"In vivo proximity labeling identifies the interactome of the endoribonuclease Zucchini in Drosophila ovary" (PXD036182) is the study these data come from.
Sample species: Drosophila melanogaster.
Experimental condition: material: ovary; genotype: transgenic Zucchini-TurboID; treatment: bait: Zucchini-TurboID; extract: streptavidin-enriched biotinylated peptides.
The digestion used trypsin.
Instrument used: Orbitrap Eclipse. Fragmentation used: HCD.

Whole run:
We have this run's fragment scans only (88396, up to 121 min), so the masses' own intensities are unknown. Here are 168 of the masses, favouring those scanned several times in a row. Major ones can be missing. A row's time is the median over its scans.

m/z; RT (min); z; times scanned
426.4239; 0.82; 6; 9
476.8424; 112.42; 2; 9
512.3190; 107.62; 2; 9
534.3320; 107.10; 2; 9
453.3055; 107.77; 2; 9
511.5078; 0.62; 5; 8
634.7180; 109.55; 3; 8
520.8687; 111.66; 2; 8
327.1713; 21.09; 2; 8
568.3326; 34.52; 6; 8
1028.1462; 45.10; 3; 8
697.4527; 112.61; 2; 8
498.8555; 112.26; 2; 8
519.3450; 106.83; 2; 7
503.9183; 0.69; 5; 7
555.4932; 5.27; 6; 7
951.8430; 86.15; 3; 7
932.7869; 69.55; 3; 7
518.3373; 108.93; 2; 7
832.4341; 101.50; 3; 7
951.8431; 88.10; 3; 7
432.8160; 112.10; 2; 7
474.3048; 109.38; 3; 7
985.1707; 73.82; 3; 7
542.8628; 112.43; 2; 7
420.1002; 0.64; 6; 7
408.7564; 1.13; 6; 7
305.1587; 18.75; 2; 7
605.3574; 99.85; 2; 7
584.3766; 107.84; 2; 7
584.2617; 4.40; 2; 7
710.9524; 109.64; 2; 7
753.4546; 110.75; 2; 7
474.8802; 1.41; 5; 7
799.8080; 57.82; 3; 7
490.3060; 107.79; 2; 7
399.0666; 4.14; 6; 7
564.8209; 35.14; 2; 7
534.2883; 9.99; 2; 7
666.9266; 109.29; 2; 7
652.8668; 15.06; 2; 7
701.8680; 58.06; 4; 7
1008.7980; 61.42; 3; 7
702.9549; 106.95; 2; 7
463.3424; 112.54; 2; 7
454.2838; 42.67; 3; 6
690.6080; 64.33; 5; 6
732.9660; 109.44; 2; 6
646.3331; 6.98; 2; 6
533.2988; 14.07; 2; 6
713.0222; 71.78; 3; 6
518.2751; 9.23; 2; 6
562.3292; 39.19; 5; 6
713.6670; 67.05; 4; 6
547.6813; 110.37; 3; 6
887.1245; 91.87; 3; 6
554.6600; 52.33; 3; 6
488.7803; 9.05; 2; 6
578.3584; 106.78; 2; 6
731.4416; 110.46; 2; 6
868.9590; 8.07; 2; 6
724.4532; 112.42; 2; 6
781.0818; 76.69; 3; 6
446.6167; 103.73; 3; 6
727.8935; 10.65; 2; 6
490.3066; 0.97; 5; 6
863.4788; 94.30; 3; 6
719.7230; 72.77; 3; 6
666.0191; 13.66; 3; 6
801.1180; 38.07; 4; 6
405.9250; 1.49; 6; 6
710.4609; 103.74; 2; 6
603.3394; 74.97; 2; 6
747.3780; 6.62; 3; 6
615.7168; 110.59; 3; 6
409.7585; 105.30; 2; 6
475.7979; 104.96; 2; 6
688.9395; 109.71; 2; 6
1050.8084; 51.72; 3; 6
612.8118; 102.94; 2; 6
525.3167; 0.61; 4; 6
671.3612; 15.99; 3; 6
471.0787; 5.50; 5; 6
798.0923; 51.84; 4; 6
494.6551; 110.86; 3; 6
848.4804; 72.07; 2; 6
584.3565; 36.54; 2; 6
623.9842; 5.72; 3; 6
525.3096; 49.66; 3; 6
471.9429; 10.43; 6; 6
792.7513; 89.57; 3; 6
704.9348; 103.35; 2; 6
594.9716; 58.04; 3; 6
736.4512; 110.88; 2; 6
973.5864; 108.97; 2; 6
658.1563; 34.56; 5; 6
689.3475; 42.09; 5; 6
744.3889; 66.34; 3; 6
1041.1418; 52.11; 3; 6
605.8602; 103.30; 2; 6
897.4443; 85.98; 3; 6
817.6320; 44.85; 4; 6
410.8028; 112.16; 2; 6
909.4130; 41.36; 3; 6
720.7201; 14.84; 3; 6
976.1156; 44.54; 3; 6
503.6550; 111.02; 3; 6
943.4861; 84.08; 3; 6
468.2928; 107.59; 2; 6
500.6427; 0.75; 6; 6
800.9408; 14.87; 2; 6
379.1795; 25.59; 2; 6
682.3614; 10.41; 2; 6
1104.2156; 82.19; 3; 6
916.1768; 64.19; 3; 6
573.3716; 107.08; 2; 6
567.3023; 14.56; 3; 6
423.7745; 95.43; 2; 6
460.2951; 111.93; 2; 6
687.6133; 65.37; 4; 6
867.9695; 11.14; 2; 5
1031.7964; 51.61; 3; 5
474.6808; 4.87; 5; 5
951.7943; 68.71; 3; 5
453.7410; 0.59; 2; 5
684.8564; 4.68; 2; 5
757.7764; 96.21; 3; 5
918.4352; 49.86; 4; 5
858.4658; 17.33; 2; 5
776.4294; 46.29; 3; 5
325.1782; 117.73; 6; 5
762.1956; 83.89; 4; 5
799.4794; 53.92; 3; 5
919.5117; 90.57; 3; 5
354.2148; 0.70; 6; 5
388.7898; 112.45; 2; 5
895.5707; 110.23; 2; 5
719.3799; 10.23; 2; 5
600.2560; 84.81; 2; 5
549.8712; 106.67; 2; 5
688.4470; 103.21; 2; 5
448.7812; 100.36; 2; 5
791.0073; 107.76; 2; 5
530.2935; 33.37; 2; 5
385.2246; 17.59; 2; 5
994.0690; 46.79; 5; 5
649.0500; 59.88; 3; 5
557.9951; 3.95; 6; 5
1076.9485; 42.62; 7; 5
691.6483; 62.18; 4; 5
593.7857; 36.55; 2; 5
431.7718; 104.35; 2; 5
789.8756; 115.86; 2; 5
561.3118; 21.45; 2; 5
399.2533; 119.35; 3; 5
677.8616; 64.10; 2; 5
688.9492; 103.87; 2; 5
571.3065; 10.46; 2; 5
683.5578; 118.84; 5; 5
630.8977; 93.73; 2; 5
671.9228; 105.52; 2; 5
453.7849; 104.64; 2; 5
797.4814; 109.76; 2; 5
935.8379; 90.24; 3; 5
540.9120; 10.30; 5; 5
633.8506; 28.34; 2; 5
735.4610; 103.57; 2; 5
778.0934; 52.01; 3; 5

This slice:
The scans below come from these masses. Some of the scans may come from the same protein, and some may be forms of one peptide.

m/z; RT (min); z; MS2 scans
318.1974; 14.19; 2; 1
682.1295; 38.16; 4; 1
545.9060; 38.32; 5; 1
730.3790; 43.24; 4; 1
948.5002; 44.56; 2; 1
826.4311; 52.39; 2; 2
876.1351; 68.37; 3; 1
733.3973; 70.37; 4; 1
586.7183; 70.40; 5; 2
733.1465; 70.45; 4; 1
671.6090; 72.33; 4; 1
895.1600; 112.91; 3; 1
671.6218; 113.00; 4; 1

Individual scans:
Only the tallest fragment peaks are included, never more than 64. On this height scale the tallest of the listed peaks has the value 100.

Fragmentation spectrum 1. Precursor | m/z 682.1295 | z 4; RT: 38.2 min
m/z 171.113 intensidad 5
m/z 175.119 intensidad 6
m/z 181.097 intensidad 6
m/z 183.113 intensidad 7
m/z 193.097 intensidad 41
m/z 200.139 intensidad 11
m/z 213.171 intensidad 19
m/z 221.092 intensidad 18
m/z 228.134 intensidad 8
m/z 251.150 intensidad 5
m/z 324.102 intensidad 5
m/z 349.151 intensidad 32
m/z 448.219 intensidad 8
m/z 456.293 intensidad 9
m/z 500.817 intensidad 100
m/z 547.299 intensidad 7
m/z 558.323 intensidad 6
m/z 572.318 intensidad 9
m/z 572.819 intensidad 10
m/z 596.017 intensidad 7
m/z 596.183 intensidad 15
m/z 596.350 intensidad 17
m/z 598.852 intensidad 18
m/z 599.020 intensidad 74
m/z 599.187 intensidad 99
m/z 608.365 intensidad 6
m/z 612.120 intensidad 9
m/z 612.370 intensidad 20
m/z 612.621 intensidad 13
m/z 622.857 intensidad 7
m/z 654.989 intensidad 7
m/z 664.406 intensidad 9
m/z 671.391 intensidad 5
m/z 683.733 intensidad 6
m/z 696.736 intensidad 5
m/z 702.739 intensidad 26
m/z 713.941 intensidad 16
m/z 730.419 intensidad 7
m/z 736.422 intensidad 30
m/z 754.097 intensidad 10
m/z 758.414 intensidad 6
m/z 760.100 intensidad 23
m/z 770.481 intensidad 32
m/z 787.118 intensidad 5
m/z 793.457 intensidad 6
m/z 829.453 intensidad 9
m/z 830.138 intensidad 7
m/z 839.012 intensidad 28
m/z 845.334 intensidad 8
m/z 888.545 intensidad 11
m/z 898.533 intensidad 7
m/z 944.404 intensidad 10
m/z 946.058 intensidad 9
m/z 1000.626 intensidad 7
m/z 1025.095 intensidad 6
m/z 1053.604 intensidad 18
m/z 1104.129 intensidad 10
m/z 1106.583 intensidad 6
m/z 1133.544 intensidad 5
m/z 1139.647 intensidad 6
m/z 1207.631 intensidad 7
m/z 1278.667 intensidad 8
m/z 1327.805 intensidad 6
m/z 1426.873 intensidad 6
Peak assignments: 171.113 is VA internal, 193.097 is a2, 200.139 is y2-H2O, 221.092 is b2, 228.134 is QV internal, 251.150 is HL internal, 349.151 is b3, 448.219 is b4, 500.817 is y10^2, 664.406 is y13^2, 683.733 is y20^3, 702.739 is y21^3, 713.941 is y14^2, 736.422 is y22^3, 760.100 is y23^3, 770.481 is y15^2, 839.012 is y16^2, 888.545 is y17^2, 946.058 is y18^2, 1000.626 is y10, 1025.095 is y20^2, 1053.604 is y21^2, 1104.129 is y22^2, 1139.647 is y23^2, 1327.805 is y13, 1426.873 is y14
First choice: GYQVATGGTDVHLVLVDVRKAGLTGAK
Est. probability: 99%
Source protein: Serine hydroxymethyltransferase (Shmt, Q9W457)

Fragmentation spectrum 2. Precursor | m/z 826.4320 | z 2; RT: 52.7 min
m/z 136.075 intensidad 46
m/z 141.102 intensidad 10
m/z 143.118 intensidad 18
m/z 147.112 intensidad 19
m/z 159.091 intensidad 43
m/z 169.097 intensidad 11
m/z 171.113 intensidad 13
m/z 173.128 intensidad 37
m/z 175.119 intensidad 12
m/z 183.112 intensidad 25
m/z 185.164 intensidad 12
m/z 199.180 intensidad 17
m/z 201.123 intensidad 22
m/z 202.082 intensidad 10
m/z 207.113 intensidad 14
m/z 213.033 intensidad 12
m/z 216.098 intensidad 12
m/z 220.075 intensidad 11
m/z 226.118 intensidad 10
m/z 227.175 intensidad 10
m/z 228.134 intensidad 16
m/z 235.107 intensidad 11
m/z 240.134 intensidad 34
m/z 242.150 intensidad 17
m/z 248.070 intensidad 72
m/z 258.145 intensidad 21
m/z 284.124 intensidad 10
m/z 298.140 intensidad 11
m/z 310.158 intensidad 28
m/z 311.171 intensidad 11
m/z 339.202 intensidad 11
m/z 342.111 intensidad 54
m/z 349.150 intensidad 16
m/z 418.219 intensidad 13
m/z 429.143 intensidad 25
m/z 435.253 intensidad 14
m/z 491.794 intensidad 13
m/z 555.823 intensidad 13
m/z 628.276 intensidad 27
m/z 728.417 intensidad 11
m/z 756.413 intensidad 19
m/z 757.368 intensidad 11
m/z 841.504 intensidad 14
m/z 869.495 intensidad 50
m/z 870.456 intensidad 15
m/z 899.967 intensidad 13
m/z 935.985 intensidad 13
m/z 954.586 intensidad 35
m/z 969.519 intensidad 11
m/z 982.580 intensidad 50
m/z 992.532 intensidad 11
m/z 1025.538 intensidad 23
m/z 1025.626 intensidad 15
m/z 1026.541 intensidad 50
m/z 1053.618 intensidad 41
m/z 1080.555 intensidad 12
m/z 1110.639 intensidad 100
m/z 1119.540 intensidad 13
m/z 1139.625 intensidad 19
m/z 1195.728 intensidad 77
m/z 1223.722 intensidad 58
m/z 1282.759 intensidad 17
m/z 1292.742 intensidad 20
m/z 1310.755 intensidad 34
Peak assignments: 136.075 is imm Y, 240.134 is GIS-H2O internal, 242.150 is IAG internal, 258.145 is GIS internal, 339.202 is PQI internal, 342.111 is y2, 418.219 is b3, 429.143 is y3, 435.253 is b7^2, 491.794 is b8^2, 555.823 is b10^2, 728.417 is a6, 756.413 is b6, 841.504 is a7, 869.495 is b7, 954.586 is a8, 982.580 is b8, 1025.626 is a9, 1053.618 is b9, 1110.639 is b10, 1195.728 is a11, 1223.722 is b11, 1282.759 is a12, 1292.742 is b12-H2O, 1310.755 is b12
First choice: NFRPQIIIAGISC[Carbamidomethyl]Y
Est. probability: 99%
Source protein: Serine hydroxymethyltransferase (Shmt, Q9W457)

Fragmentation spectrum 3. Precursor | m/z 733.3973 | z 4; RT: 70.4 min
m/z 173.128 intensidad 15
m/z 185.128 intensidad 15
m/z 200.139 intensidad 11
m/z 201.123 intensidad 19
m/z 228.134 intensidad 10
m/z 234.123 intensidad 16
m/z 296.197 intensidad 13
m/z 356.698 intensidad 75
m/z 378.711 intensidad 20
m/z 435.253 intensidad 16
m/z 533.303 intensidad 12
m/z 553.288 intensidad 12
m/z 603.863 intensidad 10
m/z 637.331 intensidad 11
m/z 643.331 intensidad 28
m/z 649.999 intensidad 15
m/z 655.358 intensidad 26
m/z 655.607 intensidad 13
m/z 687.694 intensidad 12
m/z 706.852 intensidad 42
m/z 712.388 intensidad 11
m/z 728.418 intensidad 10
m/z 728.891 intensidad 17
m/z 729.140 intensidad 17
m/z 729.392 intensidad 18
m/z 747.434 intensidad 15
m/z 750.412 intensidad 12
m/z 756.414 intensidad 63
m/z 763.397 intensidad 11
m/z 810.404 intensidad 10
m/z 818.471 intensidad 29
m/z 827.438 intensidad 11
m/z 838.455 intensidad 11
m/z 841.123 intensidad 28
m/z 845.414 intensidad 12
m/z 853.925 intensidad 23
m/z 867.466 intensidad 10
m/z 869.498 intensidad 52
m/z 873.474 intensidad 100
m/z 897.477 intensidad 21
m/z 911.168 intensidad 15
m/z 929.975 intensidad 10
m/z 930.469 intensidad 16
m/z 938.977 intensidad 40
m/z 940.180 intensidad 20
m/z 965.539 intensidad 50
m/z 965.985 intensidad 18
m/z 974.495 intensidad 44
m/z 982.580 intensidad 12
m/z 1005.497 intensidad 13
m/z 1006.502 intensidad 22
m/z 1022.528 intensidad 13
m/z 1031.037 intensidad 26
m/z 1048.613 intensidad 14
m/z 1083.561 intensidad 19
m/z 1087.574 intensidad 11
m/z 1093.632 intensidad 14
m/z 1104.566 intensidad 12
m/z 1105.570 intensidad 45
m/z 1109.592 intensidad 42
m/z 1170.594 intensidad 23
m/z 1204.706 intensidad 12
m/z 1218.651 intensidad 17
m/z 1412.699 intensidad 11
Peak assignments: 173.128 is IS-CO internal, 185.128 is IA internal, 201.123 is IS internal, 234.123 is a2, 356.698 is y5^2, 378.711 is b6^2, 435.253 is b7^2, 643.331 is b5, 649.999 is y16^3, 687.694 is y17^3, 712.388 is y5, 728.418 is a6, 728.891 is prec-NH3^4, 729.140 is prec-NH3^4 13C, 729.392 is prec-NH3^4 13C2, 756.414 is b6, 810.404 is y12^2, 845.414 is y13-NH3^2, 853.925 is y13^2, 869.498 is b7, 938.977 is y15^2, 965.985 is y16-NH3^2, 974.495 is y16^2, 982.580 is b8, 1022.528 is y17-NH3^2, 1031.037 is y17^2, 1087.574 is y18^2, 1109.592 is b19^2
First choice: NFRPQIIIAGISC[Carbamidomethyl]YSRLLDYARFR as its M+1 isotope
Est. probability: 90%
Source protein: Serine hydroxymethyltransferase (Shmt, Q9W457)

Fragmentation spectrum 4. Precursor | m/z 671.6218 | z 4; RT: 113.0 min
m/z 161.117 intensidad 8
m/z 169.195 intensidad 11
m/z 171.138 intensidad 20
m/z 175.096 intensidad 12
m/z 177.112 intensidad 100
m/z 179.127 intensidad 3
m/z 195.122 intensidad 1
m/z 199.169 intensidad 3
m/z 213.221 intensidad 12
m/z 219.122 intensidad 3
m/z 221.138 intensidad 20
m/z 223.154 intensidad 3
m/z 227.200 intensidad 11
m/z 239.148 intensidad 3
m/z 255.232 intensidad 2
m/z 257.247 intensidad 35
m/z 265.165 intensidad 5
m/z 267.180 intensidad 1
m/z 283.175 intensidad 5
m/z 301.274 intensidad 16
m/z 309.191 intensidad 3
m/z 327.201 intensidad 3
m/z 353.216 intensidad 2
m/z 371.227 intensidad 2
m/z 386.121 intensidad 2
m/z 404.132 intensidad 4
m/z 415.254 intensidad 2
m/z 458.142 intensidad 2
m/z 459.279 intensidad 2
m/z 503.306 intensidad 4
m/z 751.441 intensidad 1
Peak assignments: 751.441 is y15^2
First choice: GLAEQDIEQVVAFIDAALKVGVQAAK
Est. probability: 60%
Source protein: Serine hydroxymethyltransferase (Shmt, Q9W457), if the peptide is right

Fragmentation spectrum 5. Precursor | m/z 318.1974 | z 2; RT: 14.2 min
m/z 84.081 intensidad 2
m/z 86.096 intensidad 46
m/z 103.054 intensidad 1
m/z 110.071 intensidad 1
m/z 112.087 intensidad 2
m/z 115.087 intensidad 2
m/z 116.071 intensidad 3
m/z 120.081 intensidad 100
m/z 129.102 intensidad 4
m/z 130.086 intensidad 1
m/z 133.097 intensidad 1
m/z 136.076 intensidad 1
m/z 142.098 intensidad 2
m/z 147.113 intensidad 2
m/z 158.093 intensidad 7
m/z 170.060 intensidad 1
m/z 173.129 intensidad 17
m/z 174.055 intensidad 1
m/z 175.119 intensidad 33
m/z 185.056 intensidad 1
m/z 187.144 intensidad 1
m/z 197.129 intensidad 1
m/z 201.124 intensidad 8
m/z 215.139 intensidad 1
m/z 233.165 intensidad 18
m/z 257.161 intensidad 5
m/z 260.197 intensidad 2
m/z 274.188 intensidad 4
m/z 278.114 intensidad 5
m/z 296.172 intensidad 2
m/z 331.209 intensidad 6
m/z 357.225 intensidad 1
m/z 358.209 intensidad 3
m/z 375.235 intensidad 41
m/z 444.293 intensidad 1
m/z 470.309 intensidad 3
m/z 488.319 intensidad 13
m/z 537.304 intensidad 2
Peak assignments: none
First choice: none found

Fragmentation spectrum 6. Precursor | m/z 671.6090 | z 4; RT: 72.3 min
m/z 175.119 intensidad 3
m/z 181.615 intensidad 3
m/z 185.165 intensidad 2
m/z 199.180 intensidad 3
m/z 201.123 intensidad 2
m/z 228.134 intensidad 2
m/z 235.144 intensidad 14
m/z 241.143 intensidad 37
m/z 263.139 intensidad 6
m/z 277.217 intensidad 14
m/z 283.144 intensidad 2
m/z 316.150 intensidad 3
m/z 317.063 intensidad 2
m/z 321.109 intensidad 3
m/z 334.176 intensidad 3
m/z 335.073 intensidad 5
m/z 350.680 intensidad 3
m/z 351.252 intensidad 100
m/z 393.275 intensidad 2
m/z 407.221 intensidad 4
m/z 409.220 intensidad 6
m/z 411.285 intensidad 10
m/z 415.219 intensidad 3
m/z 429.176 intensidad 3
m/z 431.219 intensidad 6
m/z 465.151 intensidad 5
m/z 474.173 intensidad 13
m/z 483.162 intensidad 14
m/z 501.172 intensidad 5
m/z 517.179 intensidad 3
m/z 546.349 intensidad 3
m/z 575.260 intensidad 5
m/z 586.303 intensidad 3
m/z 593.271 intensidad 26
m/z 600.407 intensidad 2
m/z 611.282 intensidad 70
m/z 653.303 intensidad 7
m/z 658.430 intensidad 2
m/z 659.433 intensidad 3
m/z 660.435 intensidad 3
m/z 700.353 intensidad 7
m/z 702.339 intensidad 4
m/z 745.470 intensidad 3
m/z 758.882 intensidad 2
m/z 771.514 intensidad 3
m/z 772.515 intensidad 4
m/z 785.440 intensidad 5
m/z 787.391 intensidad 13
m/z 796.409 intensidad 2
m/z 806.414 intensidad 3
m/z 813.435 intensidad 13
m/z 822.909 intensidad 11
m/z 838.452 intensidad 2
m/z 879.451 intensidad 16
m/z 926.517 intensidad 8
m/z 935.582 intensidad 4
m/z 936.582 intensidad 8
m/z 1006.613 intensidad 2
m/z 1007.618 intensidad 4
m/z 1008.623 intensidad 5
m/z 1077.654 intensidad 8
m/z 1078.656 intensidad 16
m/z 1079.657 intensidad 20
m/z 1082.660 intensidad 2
Peak assignments: 175.119 is y1, 350.680 is b5^2, 407.221 is b6^2, 409.220 is y3, 700.353 is b5, 702.339 is y11^2, 758.882 is y12^2, 785.440 is a6, 787.391 is y13^2, 796.409 is b6-NH3, 813.435 is b6, 822.909 is y14^2, 879.451 is y15^2, 926.517 is b7
First choice: [Carbamidomethyl]-NFRPQIIIAGISC[Carbamidomethyl]YSRLLDYAR
Est. probability: 35%
Source protein: Serine hydroxymethyltransferase (Shmt, Q9W457), if the peptide is right

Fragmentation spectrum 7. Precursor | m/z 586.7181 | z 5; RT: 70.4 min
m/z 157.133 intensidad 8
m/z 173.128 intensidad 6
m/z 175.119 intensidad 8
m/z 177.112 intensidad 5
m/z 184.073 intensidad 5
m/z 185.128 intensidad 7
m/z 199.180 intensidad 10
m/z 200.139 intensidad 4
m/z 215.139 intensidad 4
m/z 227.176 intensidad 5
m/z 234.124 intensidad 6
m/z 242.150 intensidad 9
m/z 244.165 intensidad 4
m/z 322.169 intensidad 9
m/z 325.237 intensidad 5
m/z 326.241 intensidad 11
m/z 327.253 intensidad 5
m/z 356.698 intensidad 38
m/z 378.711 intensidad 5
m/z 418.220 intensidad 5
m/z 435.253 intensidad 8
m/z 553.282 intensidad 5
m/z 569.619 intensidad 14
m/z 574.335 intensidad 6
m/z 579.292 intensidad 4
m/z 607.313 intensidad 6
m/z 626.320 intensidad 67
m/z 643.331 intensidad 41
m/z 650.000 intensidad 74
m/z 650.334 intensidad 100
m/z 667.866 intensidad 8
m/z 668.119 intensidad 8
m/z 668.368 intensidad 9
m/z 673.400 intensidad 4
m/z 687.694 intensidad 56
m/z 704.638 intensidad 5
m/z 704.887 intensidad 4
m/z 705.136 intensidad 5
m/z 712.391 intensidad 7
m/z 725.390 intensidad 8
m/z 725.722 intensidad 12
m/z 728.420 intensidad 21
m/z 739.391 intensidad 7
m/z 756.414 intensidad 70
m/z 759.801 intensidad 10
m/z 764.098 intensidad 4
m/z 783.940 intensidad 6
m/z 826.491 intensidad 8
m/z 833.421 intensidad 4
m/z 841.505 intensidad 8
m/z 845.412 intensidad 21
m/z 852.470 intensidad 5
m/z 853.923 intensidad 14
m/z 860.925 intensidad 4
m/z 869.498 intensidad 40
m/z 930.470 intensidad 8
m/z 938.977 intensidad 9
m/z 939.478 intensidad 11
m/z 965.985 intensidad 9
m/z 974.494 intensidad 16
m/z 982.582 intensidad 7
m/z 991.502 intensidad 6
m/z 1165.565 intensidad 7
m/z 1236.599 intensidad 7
Against scan 2, this peptide measures about 1277.70 Da heavier. Recurring here: scan 2's b3, b6, b7, b7^2 and b8.
Peak assignments: 157.133 is IA-CO internal, 175.119 is y1, 185.128 is IA internal, 199.180 is II-CO internal, 227.176 is II internal, 234.124 is a2, 242.150 is QI internal, 322.169 is b5^2, 356.698 is y5^2, 378.711 is b6^2, 418.220 is b3, 435.253 is b7^2, 569.619 is y13^3, 607.313 is y14^3, 626.320 is y15^3, 643.331 is b5, 650.000 is y16^3, 650.334 is y16^3 13C, 687.694 is y17^3, 712.391 is y5, 725.390 is y18^3, 725.722 is y18^3 13C, 728.420 is a6, 739.391 is b6-NH3, 756.414 is b6, 841.505 is a7, 845.412 is y13-NH3^2, 852.470 is b7-NH3, 853.923 is y13^2, 869.498 is b7, 938.977 is y15^2, 939.478 is y15^2 13C, 965.985 is y16-NH3^2, 974.494 is y16^2, 982.582 is b8
First choice: NFRPQIIIAGISC[Carbamidomethyl]YSRLLDYARFR
Est. probability: 90%
Source protein: Serine hydroxymethyltransferase (Shmt, Q9W457)

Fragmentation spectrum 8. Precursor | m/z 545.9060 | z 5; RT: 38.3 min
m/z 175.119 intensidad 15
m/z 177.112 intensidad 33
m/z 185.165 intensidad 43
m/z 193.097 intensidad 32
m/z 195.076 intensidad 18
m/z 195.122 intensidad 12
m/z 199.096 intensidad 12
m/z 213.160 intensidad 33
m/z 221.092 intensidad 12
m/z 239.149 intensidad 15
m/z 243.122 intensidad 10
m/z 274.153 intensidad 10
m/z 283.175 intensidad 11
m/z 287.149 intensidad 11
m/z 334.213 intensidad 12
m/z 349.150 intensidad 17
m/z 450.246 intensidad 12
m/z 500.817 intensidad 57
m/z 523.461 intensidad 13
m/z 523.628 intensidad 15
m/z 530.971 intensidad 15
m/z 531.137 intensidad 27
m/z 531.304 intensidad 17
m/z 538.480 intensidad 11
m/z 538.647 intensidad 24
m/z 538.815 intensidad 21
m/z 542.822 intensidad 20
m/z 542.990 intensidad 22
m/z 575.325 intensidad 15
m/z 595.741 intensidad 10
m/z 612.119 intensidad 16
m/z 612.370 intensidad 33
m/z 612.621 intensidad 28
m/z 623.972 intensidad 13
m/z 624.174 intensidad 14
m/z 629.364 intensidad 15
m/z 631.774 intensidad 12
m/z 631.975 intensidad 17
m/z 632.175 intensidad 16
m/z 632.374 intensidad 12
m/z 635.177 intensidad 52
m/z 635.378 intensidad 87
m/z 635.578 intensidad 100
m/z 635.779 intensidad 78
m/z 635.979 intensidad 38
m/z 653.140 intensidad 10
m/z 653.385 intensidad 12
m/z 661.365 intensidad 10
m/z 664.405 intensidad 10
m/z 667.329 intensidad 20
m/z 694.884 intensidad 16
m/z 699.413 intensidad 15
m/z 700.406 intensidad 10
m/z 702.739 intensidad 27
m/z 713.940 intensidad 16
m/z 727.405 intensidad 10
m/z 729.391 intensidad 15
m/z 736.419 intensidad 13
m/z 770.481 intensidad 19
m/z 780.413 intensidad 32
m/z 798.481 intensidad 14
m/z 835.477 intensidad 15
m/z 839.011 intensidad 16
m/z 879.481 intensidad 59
The same neutral mass as scan 1, in a different charge state and at about the same time. Recurring here: that scan's b3, y10^2, y13^2, y14^2, y15^2, y16^2, y21^3 and y22^3.
Peak assignments: 193.097 is a2, 221.092 is b2, 334.213 is y10^3, 349.150 is b3, 500.817 is y10^2, 664.405 is y13^2, 702.739 is y21^3, 713.940 is y14^2, 727.405 is b21^3, 736.419 is y22^3, 770.481 is y15^2, 839.011 is y16^2
First choice: GYQVATGGTDVHLVLVDVRKAGLTGAK
Est. probability: 90%
Source protein: Serine hydroxymethyltransferase (Shmt, Q9W457)

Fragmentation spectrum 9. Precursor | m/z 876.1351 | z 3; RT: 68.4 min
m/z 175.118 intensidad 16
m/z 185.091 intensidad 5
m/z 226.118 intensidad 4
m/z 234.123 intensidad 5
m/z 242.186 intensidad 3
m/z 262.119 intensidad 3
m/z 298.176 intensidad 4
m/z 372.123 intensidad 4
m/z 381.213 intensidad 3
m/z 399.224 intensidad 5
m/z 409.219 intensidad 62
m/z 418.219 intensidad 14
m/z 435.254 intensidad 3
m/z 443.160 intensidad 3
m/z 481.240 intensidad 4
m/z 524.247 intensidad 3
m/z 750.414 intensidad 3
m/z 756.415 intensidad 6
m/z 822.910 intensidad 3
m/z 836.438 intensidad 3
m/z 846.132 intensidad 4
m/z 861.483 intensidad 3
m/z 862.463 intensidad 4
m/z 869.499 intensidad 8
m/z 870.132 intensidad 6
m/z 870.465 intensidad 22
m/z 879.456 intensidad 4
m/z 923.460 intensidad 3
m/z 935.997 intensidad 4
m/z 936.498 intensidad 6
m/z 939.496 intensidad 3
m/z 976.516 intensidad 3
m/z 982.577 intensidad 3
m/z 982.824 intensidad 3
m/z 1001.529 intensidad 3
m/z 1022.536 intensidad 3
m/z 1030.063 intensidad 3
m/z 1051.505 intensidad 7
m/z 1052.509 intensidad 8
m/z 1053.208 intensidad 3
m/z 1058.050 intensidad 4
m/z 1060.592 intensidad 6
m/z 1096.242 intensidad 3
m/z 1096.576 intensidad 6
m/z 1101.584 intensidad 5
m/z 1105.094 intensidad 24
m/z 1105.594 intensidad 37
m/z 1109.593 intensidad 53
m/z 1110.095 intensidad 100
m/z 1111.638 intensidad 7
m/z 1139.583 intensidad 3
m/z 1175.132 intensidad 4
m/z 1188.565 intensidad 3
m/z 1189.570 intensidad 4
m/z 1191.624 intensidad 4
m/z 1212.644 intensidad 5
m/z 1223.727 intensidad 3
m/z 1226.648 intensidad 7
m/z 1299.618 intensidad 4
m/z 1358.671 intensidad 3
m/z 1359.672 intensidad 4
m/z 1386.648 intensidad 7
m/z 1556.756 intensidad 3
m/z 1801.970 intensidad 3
Relative to scan 7, the neutral mass is about 303.17 Da lighter. Shared peaks include scan 7's b3, b6, b7, b7^2, b8 and y1. Shifted by that mass, divided by the ion's charge: that scan's y5 to 409.219 (y3 here), y16^2 to 822.910 (y14^2 here).
Peak assignments: 175.118 is y1, 226.118 is PQ internal, 234.123 is a2, 262.119 is b2, 409.219 is y3, 418.219 is b3, 435.254 is b7^2, 524.247 is y4, 750.414 is y6, 756.415 is b6, 822.910 is y14^2, 869.499 is b7, 870.132 is prec-H2O^3, 870.465 is prec-NH3^3, 879.456 is y15^2, 935.997 is y16^2, 936.498 is y16^2 13C, 976.516 is y8-NH3, 982.577 is b8, 1096.576 is y19-NH3^2, 1105.094 is y19^2, 1105.594 is y19^2 13C, 1109.593 is b19^2, 1110.095 is b19^2 13C, 1139.583 is y9-NH3, 1223.727 is b11, 1226.648 is b21^2, 1299.618 is y10-NH3, 1386.648 is y11-NH3, 1556.756 is y13-NH3
First choice: NFRPQIIIAGISC[Carbamidomethyl]YSRLLDYAR
Est. probability: 90%
Source protein: Serine hydroxymethyltransferase (Shmt, Q9W457)

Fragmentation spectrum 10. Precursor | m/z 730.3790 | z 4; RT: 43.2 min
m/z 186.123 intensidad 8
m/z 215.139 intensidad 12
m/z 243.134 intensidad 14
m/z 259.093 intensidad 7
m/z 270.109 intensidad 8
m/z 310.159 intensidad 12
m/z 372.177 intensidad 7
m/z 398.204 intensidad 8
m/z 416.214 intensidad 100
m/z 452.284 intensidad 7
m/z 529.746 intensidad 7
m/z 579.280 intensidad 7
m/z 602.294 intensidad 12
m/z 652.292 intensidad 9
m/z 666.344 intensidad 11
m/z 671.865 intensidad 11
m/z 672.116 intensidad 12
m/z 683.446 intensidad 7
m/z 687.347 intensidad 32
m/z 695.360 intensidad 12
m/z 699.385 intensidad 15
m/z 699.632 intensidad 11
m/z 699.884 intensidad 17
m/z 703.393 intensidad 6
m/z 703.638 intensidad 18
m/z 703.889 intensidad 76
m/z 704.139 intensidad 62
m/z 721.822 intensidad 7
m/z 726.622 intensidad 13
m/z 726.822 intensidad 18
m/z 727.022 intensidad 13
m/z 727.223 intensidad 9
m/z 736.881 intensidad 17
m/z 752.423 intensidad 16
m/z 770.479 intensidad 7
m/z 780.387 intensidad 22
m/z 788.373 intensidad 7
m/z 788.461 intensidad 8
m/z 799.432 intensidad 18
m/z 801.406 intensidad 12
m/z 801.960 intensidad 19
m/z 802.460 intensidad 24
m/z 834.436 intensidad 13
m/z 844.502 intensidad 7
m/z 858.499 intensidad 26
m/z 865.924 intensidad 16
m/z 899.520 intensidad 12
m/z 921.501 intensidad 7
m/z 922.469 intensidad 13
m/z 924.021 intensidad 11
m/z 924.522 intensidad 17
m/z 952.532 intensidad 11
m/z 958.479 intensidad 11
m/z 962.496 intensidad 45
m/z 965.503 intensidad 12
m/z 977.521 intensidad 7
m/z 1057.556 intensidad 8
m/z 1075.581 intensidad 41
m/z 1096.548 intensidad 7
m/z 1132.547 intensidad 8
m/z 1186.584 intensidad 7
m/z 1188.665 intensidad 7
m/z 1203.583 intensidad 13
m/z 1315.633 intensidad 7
Peak assignments: 270.109 is PGD internal, 372.177 is LEE internal, 398.204 is y4-H2O, 416.214 is y4, 602.294 is y11^2, 687.347 is y13^2, 736.881 is y14^2, 799.432 is b9, 801.406 is y15^2, 865.924 is y16^2, 922.469 is y17^2, 962.496 is b10, 1075.581 is b11, 1132.547 is y10, 1188.665 is b12, 1203.583 is y11
First choice: AGLTGAKAEYILEEVGIAC[Carbamidomethyl]NKNTVPGDK
Est. probability: 90%
Source protein: Serine hydroxymethyltransferase (Shmt, Q9W457)

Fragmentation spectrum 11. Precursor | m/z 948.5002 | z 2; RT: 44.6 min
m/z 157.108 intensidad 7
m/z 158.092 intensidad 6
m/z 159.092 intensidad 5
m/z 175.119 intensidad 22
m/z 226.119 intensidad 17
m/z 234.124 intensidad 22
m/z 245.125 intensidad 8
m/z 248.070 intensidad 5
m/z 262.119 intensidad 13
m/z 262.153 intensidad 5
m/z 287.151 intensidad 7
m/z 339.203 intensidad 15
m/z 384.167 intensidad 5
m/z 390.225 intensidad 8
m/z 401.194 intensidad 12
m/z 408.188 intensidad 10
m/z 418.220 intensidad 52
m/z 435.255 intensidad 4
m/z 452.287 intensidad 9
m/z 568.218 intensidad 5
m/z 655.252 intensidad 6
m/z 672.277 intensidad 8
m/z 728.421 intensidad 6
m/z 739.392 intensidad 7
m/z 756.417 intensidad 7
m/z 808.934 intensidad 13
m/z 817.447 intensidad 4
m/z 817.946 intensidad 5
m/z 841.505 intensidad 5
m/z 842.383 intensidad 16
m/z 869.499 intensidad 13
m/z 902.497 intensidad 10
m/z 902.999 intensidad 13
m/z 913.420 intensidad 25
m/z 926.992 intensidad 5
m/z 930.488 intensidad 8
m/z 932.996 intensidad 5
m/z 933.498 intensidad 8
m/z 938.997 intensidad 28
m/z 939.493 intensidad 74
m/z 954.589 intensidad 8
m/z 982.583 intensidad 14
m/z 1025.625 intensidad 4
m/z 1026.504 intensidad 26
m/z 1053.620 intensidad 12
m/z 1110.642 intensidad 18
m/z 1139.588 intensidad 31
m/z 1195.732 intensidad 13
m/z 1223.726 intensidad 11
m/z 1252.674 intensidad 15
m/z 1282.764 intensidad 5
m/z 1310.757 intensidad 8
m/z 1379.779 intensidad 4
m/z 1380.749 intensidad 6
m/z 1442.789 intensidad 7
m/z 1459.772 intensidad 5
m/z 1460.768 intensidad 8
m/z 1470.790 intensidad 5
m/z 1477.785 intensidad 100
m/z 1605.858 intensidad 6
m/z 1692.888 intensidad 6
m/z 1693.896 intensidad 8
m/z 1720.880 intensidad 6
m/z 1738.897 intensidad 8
Peak assignments: 157.108 is y1-H2O, 158.092 is y1-NH3, 175.119 is y1, 226.119 is PQ internal, 234.124 is a2, 245.125 is y2-NH3, 248.070 is SC[Carbamidomethyl] internal, 262.119 is b2, 262.153 is y2, 339.203 is PQI internal, 390.225 is a3, 401.194 is b3-NH3, 408.188 is y3-NH3, 418.220 is b3, 452.287 is PQII internal, 568.218 is y4-NH3, 655.252 is y5-NH3, 672.277 is y5, 728.421 is a6, 739.392 is y13^2, 756.417 is b6, 808.934 is y14-NH3^2, 817.447 is y14^2, 817.946 is y14^2 13C, 841.505 is a7, 842.383 is y7, 869.499 is b7, 913.420 is y8, 938.997 is prec-H2O^2, 939.493 is prec-NH3^2, 954.589 is a8, 982.583 is b8, 1025.625 is a9, 1026.504 is y9, 1053.620 is b9, 1110.642 is b10, 1139.588 is y10, 1195.732 is a11, 1223.726 is b11, 1252.674 is y11, 1282.764 is a12, 1310.757 is b12, 1442.789 is a13, 1459.772 is y13-H2O, 1460.768 is y13-NH3, 1470.790 is b13, 1477.785 is y13, 1692.888 is a15, 1693.896 is a15 13C, 1720.880 is b15
First choice: NFRPQIIIAGISC[Carbamidomethyl]YSR as its M+1 isotope
Est. probability: 99%
Source protein: Serine hydroxymethyltransferase (Shmt, Q9W457)

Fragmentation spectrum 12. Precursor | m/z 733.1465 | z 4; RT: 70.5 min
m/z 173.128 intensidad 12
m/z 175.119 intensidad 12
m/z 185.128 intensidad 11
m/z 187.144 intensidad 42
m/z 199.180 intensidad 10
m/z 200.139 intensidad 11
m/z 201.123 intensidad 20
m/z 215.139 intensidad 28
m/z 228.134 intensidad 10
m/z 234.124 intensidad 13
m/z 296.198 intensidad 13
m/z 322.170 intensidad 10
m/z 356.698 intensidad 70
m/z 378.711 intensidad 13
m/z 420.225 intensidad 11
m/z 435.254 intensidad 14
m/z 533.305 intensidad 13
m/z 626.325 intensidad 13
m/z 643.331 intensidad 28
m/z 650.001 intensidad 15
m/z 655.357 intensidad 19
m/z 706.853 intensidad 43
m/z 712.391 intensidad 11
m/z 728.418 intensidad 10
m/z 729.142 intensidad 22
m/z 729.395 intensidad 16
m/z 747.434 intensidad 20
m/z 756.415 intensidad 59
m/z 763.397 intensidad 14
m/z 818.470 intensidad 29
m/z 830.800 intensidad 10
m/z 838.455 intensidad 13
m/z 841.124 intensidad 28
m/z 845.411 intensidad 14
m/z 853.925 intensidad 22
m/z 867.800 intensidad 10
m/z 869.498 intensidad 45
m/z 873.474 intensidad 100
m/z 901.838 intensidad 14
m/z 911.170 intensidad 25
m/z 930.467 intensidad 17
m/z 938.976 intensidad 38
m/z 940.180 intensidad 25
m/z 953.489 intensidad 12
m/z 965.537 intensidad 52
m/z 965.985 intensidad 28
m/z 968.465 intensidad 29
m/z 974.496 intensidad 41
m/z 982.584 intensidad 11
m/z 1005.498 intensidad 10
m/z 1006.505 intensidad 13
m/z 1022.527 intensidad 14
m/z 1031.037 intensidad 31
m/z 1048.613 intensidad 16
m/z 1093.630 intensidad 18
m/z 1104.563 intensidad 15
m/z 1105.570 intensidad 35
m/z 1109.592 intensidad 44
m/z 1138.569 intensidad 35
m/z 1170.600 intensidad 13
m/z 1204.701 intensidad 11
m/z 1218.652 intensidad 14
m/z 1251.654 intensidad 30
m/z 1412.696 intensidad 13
Same neutral mass as scan 7, at another charge and at about the same time. Recurring here: that scan's b8, y1, y5, y5^2, y13^2, y15^2, y16^2 and y16^3.
Peak assignments: 175.119 is y1, 234.124 is a2, 322.170 is b5^2, 356.698 is y5^2, 378.711 is b6^2, 435.254 is b7^2, 643.331 is b5, 650.001 is y16^3, 712.391 is y5, 728.418 is a6, 756.415 is b6, 845.411 is y13-NH3^2, 853.925 is y13^2, 869.498 is b7, 938.976 is y15^2, 965.985 is y16-NH3^2, 974.496 is y16^2, 982.584 is b8, 1022.527 is y17-NH3^2, 1031.037 is y17^2, 1109.592 is b19^2
First choice: NFRPQIIIAGISC[Carbamidomethyl]YSRLLDYARFR
Est. probability: 90%
Source protein: Serine hydroxymethyltransferase (Shmt, Q9W457)

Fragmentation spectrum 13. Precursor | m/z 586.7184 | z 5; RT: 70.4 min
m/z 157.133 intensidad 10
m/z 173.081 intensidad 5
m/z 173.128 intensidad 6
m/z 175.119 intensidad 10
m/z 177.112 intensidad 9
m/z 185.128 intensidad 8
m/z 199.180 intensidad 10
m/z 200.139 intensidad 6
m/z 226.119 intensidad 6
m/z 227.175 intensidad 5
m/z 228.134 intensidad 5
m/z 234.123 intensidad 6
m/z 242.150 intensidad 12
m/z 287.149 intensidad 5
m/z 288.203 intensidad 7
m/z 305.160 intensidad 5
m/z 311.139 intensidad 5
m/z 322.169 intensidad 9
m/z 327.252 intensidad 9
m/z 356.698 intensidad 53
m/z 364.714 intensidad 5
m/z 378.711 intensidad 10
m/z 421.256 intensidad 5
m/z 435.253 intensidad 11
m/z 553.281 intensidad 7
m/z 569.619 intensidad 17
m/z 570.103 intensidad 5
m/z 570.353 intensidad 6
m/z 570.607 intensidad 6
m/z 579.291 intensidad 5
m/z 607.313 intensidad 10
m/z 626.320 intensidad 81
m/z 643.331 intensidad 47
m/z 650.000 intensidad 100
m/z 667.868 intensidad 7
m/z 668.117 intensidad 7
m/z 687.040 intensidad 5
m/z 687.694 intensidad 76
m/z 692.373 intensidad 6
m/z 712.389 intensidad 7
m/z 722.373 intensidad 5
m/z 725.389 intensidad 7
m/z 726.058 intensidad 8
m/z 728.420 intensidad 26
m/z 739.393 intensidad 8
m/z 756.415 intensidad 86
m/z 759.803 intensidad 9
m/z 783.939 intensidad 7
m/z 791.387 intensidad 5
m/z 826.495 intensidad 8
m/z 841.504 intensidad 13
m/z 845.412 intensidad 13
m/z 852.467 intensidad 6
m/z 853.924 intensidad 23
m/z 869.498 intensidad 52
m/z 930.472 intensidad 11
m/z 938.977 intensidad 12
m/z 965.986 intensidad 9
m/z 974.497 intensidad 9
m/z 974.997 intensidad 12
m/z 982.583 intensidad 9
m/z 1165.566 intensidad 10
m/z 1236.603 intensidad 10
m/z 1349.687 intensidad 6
Same neutral mass as scan 12, at another charge and at about the same time. Recurring here: scan 12's b8, y1, y5, y5^2, y13^2, y15^2, y16^2 and y16^3.
Peak assignments: 157.133 is IA-CO internal, 175.119 is y1, 185.128 is IA internal, 199.180 is II-CO internal, 226.119 is PQ internal, 227.175 is II internal, 234.123 is a2, 242.150 is QI internal, 305.160 is y2-NH3, 322.169 is b5^2, 356.698 is y5^2, 378.711 is b6^2, 435.253 is b7^2, 569.619 is y13^3, 607.313 is y14^3, 626.320 is y15^3, 643.331 is b5, 650.000 is y16^3, 687.694 is y17^3, 712.389 is y5, 725.389 is y18^3, 728.420 is a6, 739.393 is b6-NH3, 756.415 is b6, 841.504 is a7, 845.412 is y13-NH3^2, 852.467 is b7-NH3, 853.924 is y13^2, 869.498 is b7, 938.977 is y15^2, 965.986 is y16-NH3^2, 974.497 is y16^2, 974.997 is y16^2 13C, 982.583 is b8
First choice: NFRPQIIIAGISC[Carbamidomethyl]YSRLLDYARFR
Est. probability: 90%
Source protein: Serine hydroxymethyltransferase (Shmt, Q9W457)

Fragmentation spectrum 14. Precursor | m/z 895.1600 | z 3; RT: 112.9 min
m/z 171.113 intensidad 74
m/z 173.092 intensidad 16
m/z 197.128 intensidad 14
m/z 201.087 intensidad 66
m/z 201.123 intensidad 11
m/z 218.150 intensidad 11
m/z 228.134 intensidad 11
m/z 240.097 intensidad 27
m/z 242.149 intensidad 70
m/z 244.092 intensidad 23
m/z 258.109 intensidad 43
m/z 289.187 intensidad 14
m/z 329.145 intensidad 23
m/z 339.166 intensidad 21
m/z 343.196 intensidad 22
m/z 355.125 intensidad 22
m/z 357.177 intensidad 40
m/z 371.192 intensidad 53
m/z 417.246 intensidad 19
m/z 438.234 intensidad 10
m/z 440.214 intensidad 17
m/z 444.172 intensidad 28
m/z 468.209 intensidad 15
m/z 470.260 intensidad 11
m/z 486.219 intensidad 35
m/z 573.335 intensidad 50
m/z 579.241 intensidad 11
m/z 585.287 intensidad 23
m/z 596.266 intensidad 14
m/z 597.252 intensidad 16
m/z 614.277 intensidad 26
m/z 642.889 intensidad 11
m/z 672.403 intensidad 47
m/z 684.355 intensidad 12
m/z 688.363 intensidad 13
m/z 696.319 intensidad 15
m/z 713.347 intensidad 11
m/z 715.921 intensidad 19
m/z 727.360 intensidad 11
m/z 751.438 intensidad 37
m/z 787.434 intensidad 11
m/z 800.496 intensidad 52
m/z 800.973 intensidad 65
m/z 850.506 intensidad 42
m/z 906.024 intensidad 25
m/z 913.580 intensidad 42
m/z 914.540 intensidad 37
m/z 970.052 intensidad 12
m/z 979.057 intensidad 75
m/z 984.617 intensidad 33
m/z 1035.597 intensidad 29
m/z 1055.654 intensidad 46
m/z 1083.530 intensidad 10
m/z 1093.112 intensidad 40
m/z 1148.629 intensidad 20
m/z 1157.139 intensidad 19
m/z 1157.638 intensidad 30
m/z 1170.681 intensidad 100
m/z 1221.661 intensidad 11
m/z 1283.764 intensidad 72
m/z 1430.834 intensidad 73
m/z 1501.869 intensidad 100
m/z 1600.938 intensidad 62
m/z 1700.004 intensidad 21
Peak assignments: 171.113 is b2, 173.092 is AE-CO internal, 201.087 is AE internal, 201.123 is y2-NH3, 218.150 is y2, 228.134 is QV internal, 240.097 is EQ-H2O internal, 242.149 is b3, 244.092 is QD internal, 258.109 is EQ internal, 289.187 is y3, 329.145 is AEQ internal, 343.196 is a4, 357.177 is QDI internal, 371.192 is b4, 417.246 is y4, 444.172 is AEQD internal, 470.260 is IEQV internal, 486.219 is EQDI internal, 573.335 is y6, 596.266 is b6-H2O, 597.252 is b6-NH3, 614.277 is b6, 672.403 is y7, 715.921 is y14^2, 727.360 is b7, 751.438 is y15^2, 800.496 is y8, 800.973 is y16^2, 850.506 is y17^2, 906.024 is y18-NH3^2, 913.580 is y9, 914.540 is y18^2, 970.052 is y19-H2O^2, 979.057 is y19^2, 984.617 is y10, 1035.597 is y20^2, 1055.654 is y11, 1083.530 is b10, 1093.112 is y21^2, 1148.629 is y22-NH3^2, 1157.139 is y22^2, 1157.638 is y22^2 13C, 1170.681 is y12, 1221.661 is y23^2, 1283.764 is y13, 1430.834 is y14, 1501.869 is y15, 1600.938 is y16, 1700.004 is y17
First choice: GLAEQDIEQVVAFIDAALKVGVQAAK
Est. probability: 99%
Source protein: Serine hydroxymethyltransferase (Shmt, Q9W457)

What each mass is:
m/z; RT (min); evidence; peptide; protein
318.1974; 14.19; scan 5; unassigned; -
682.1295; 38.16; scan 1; GYQVATGGTDVHLVLVDVRKAGLTGAK; Shmt
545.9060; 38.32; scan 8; GYQVATGGTDVHLVLVDVRKAGLTGAK; Shmt
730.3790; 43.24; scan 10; AGLTGAKAEYILEEVGIAC[Carbamidomethyl]NKNTVPGDK; Shmt
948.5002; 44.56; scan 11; NFRPQIIIAGISC[Carbamidomethyl]YSR as its M+1 isotope; Shmt
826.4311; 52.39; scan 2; NFRPQIIIAGISC[Carbamidomethyl]Y; Shmt
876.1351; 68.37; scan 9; NFRPQIIIAGISC[Carbamidomethyl]YSRLLDYAR; Shmt
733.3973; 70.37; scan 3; NFRPQIIIAGISC[Carbamidomethyl]YSRLLDYARFR as its M+1 isotope; Shmt
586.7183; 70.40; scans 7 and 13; NFRPQIIIAGISC[Carbamidomethyl]YSRLLDYARFR; Shmt
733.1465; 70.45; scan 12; NFRPQIIIAGISC[Carbamidomethyl]YSRLLDYARFR; Shmt
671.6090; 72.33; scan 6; [Carbamidomethyl]-NFRPQIIIAGISC[Carbamidomethyl]YSRLLDYAR (only a guess); Shmt, if the peptide is right
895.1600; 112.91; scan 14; GLAEQDIEQVVAFIDAALKVGVQAAK; Shmt
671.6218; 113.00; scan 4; GLAEQDIEQVVAFIDAALKVGVQAAK (uncertain); Shmt, if the peptide is right

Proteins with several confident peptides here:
- Scans 1, 2, 3, 7, 8, 9, 10, 11, 12, 13 and 14: 7 peptides of Serine hydroxymethyltransferase (Shmt, Q9W457). These scans cover residues 247-270, 400-447 and 466-491 of its 537 residues. Scans 4 and 6 may belong here too.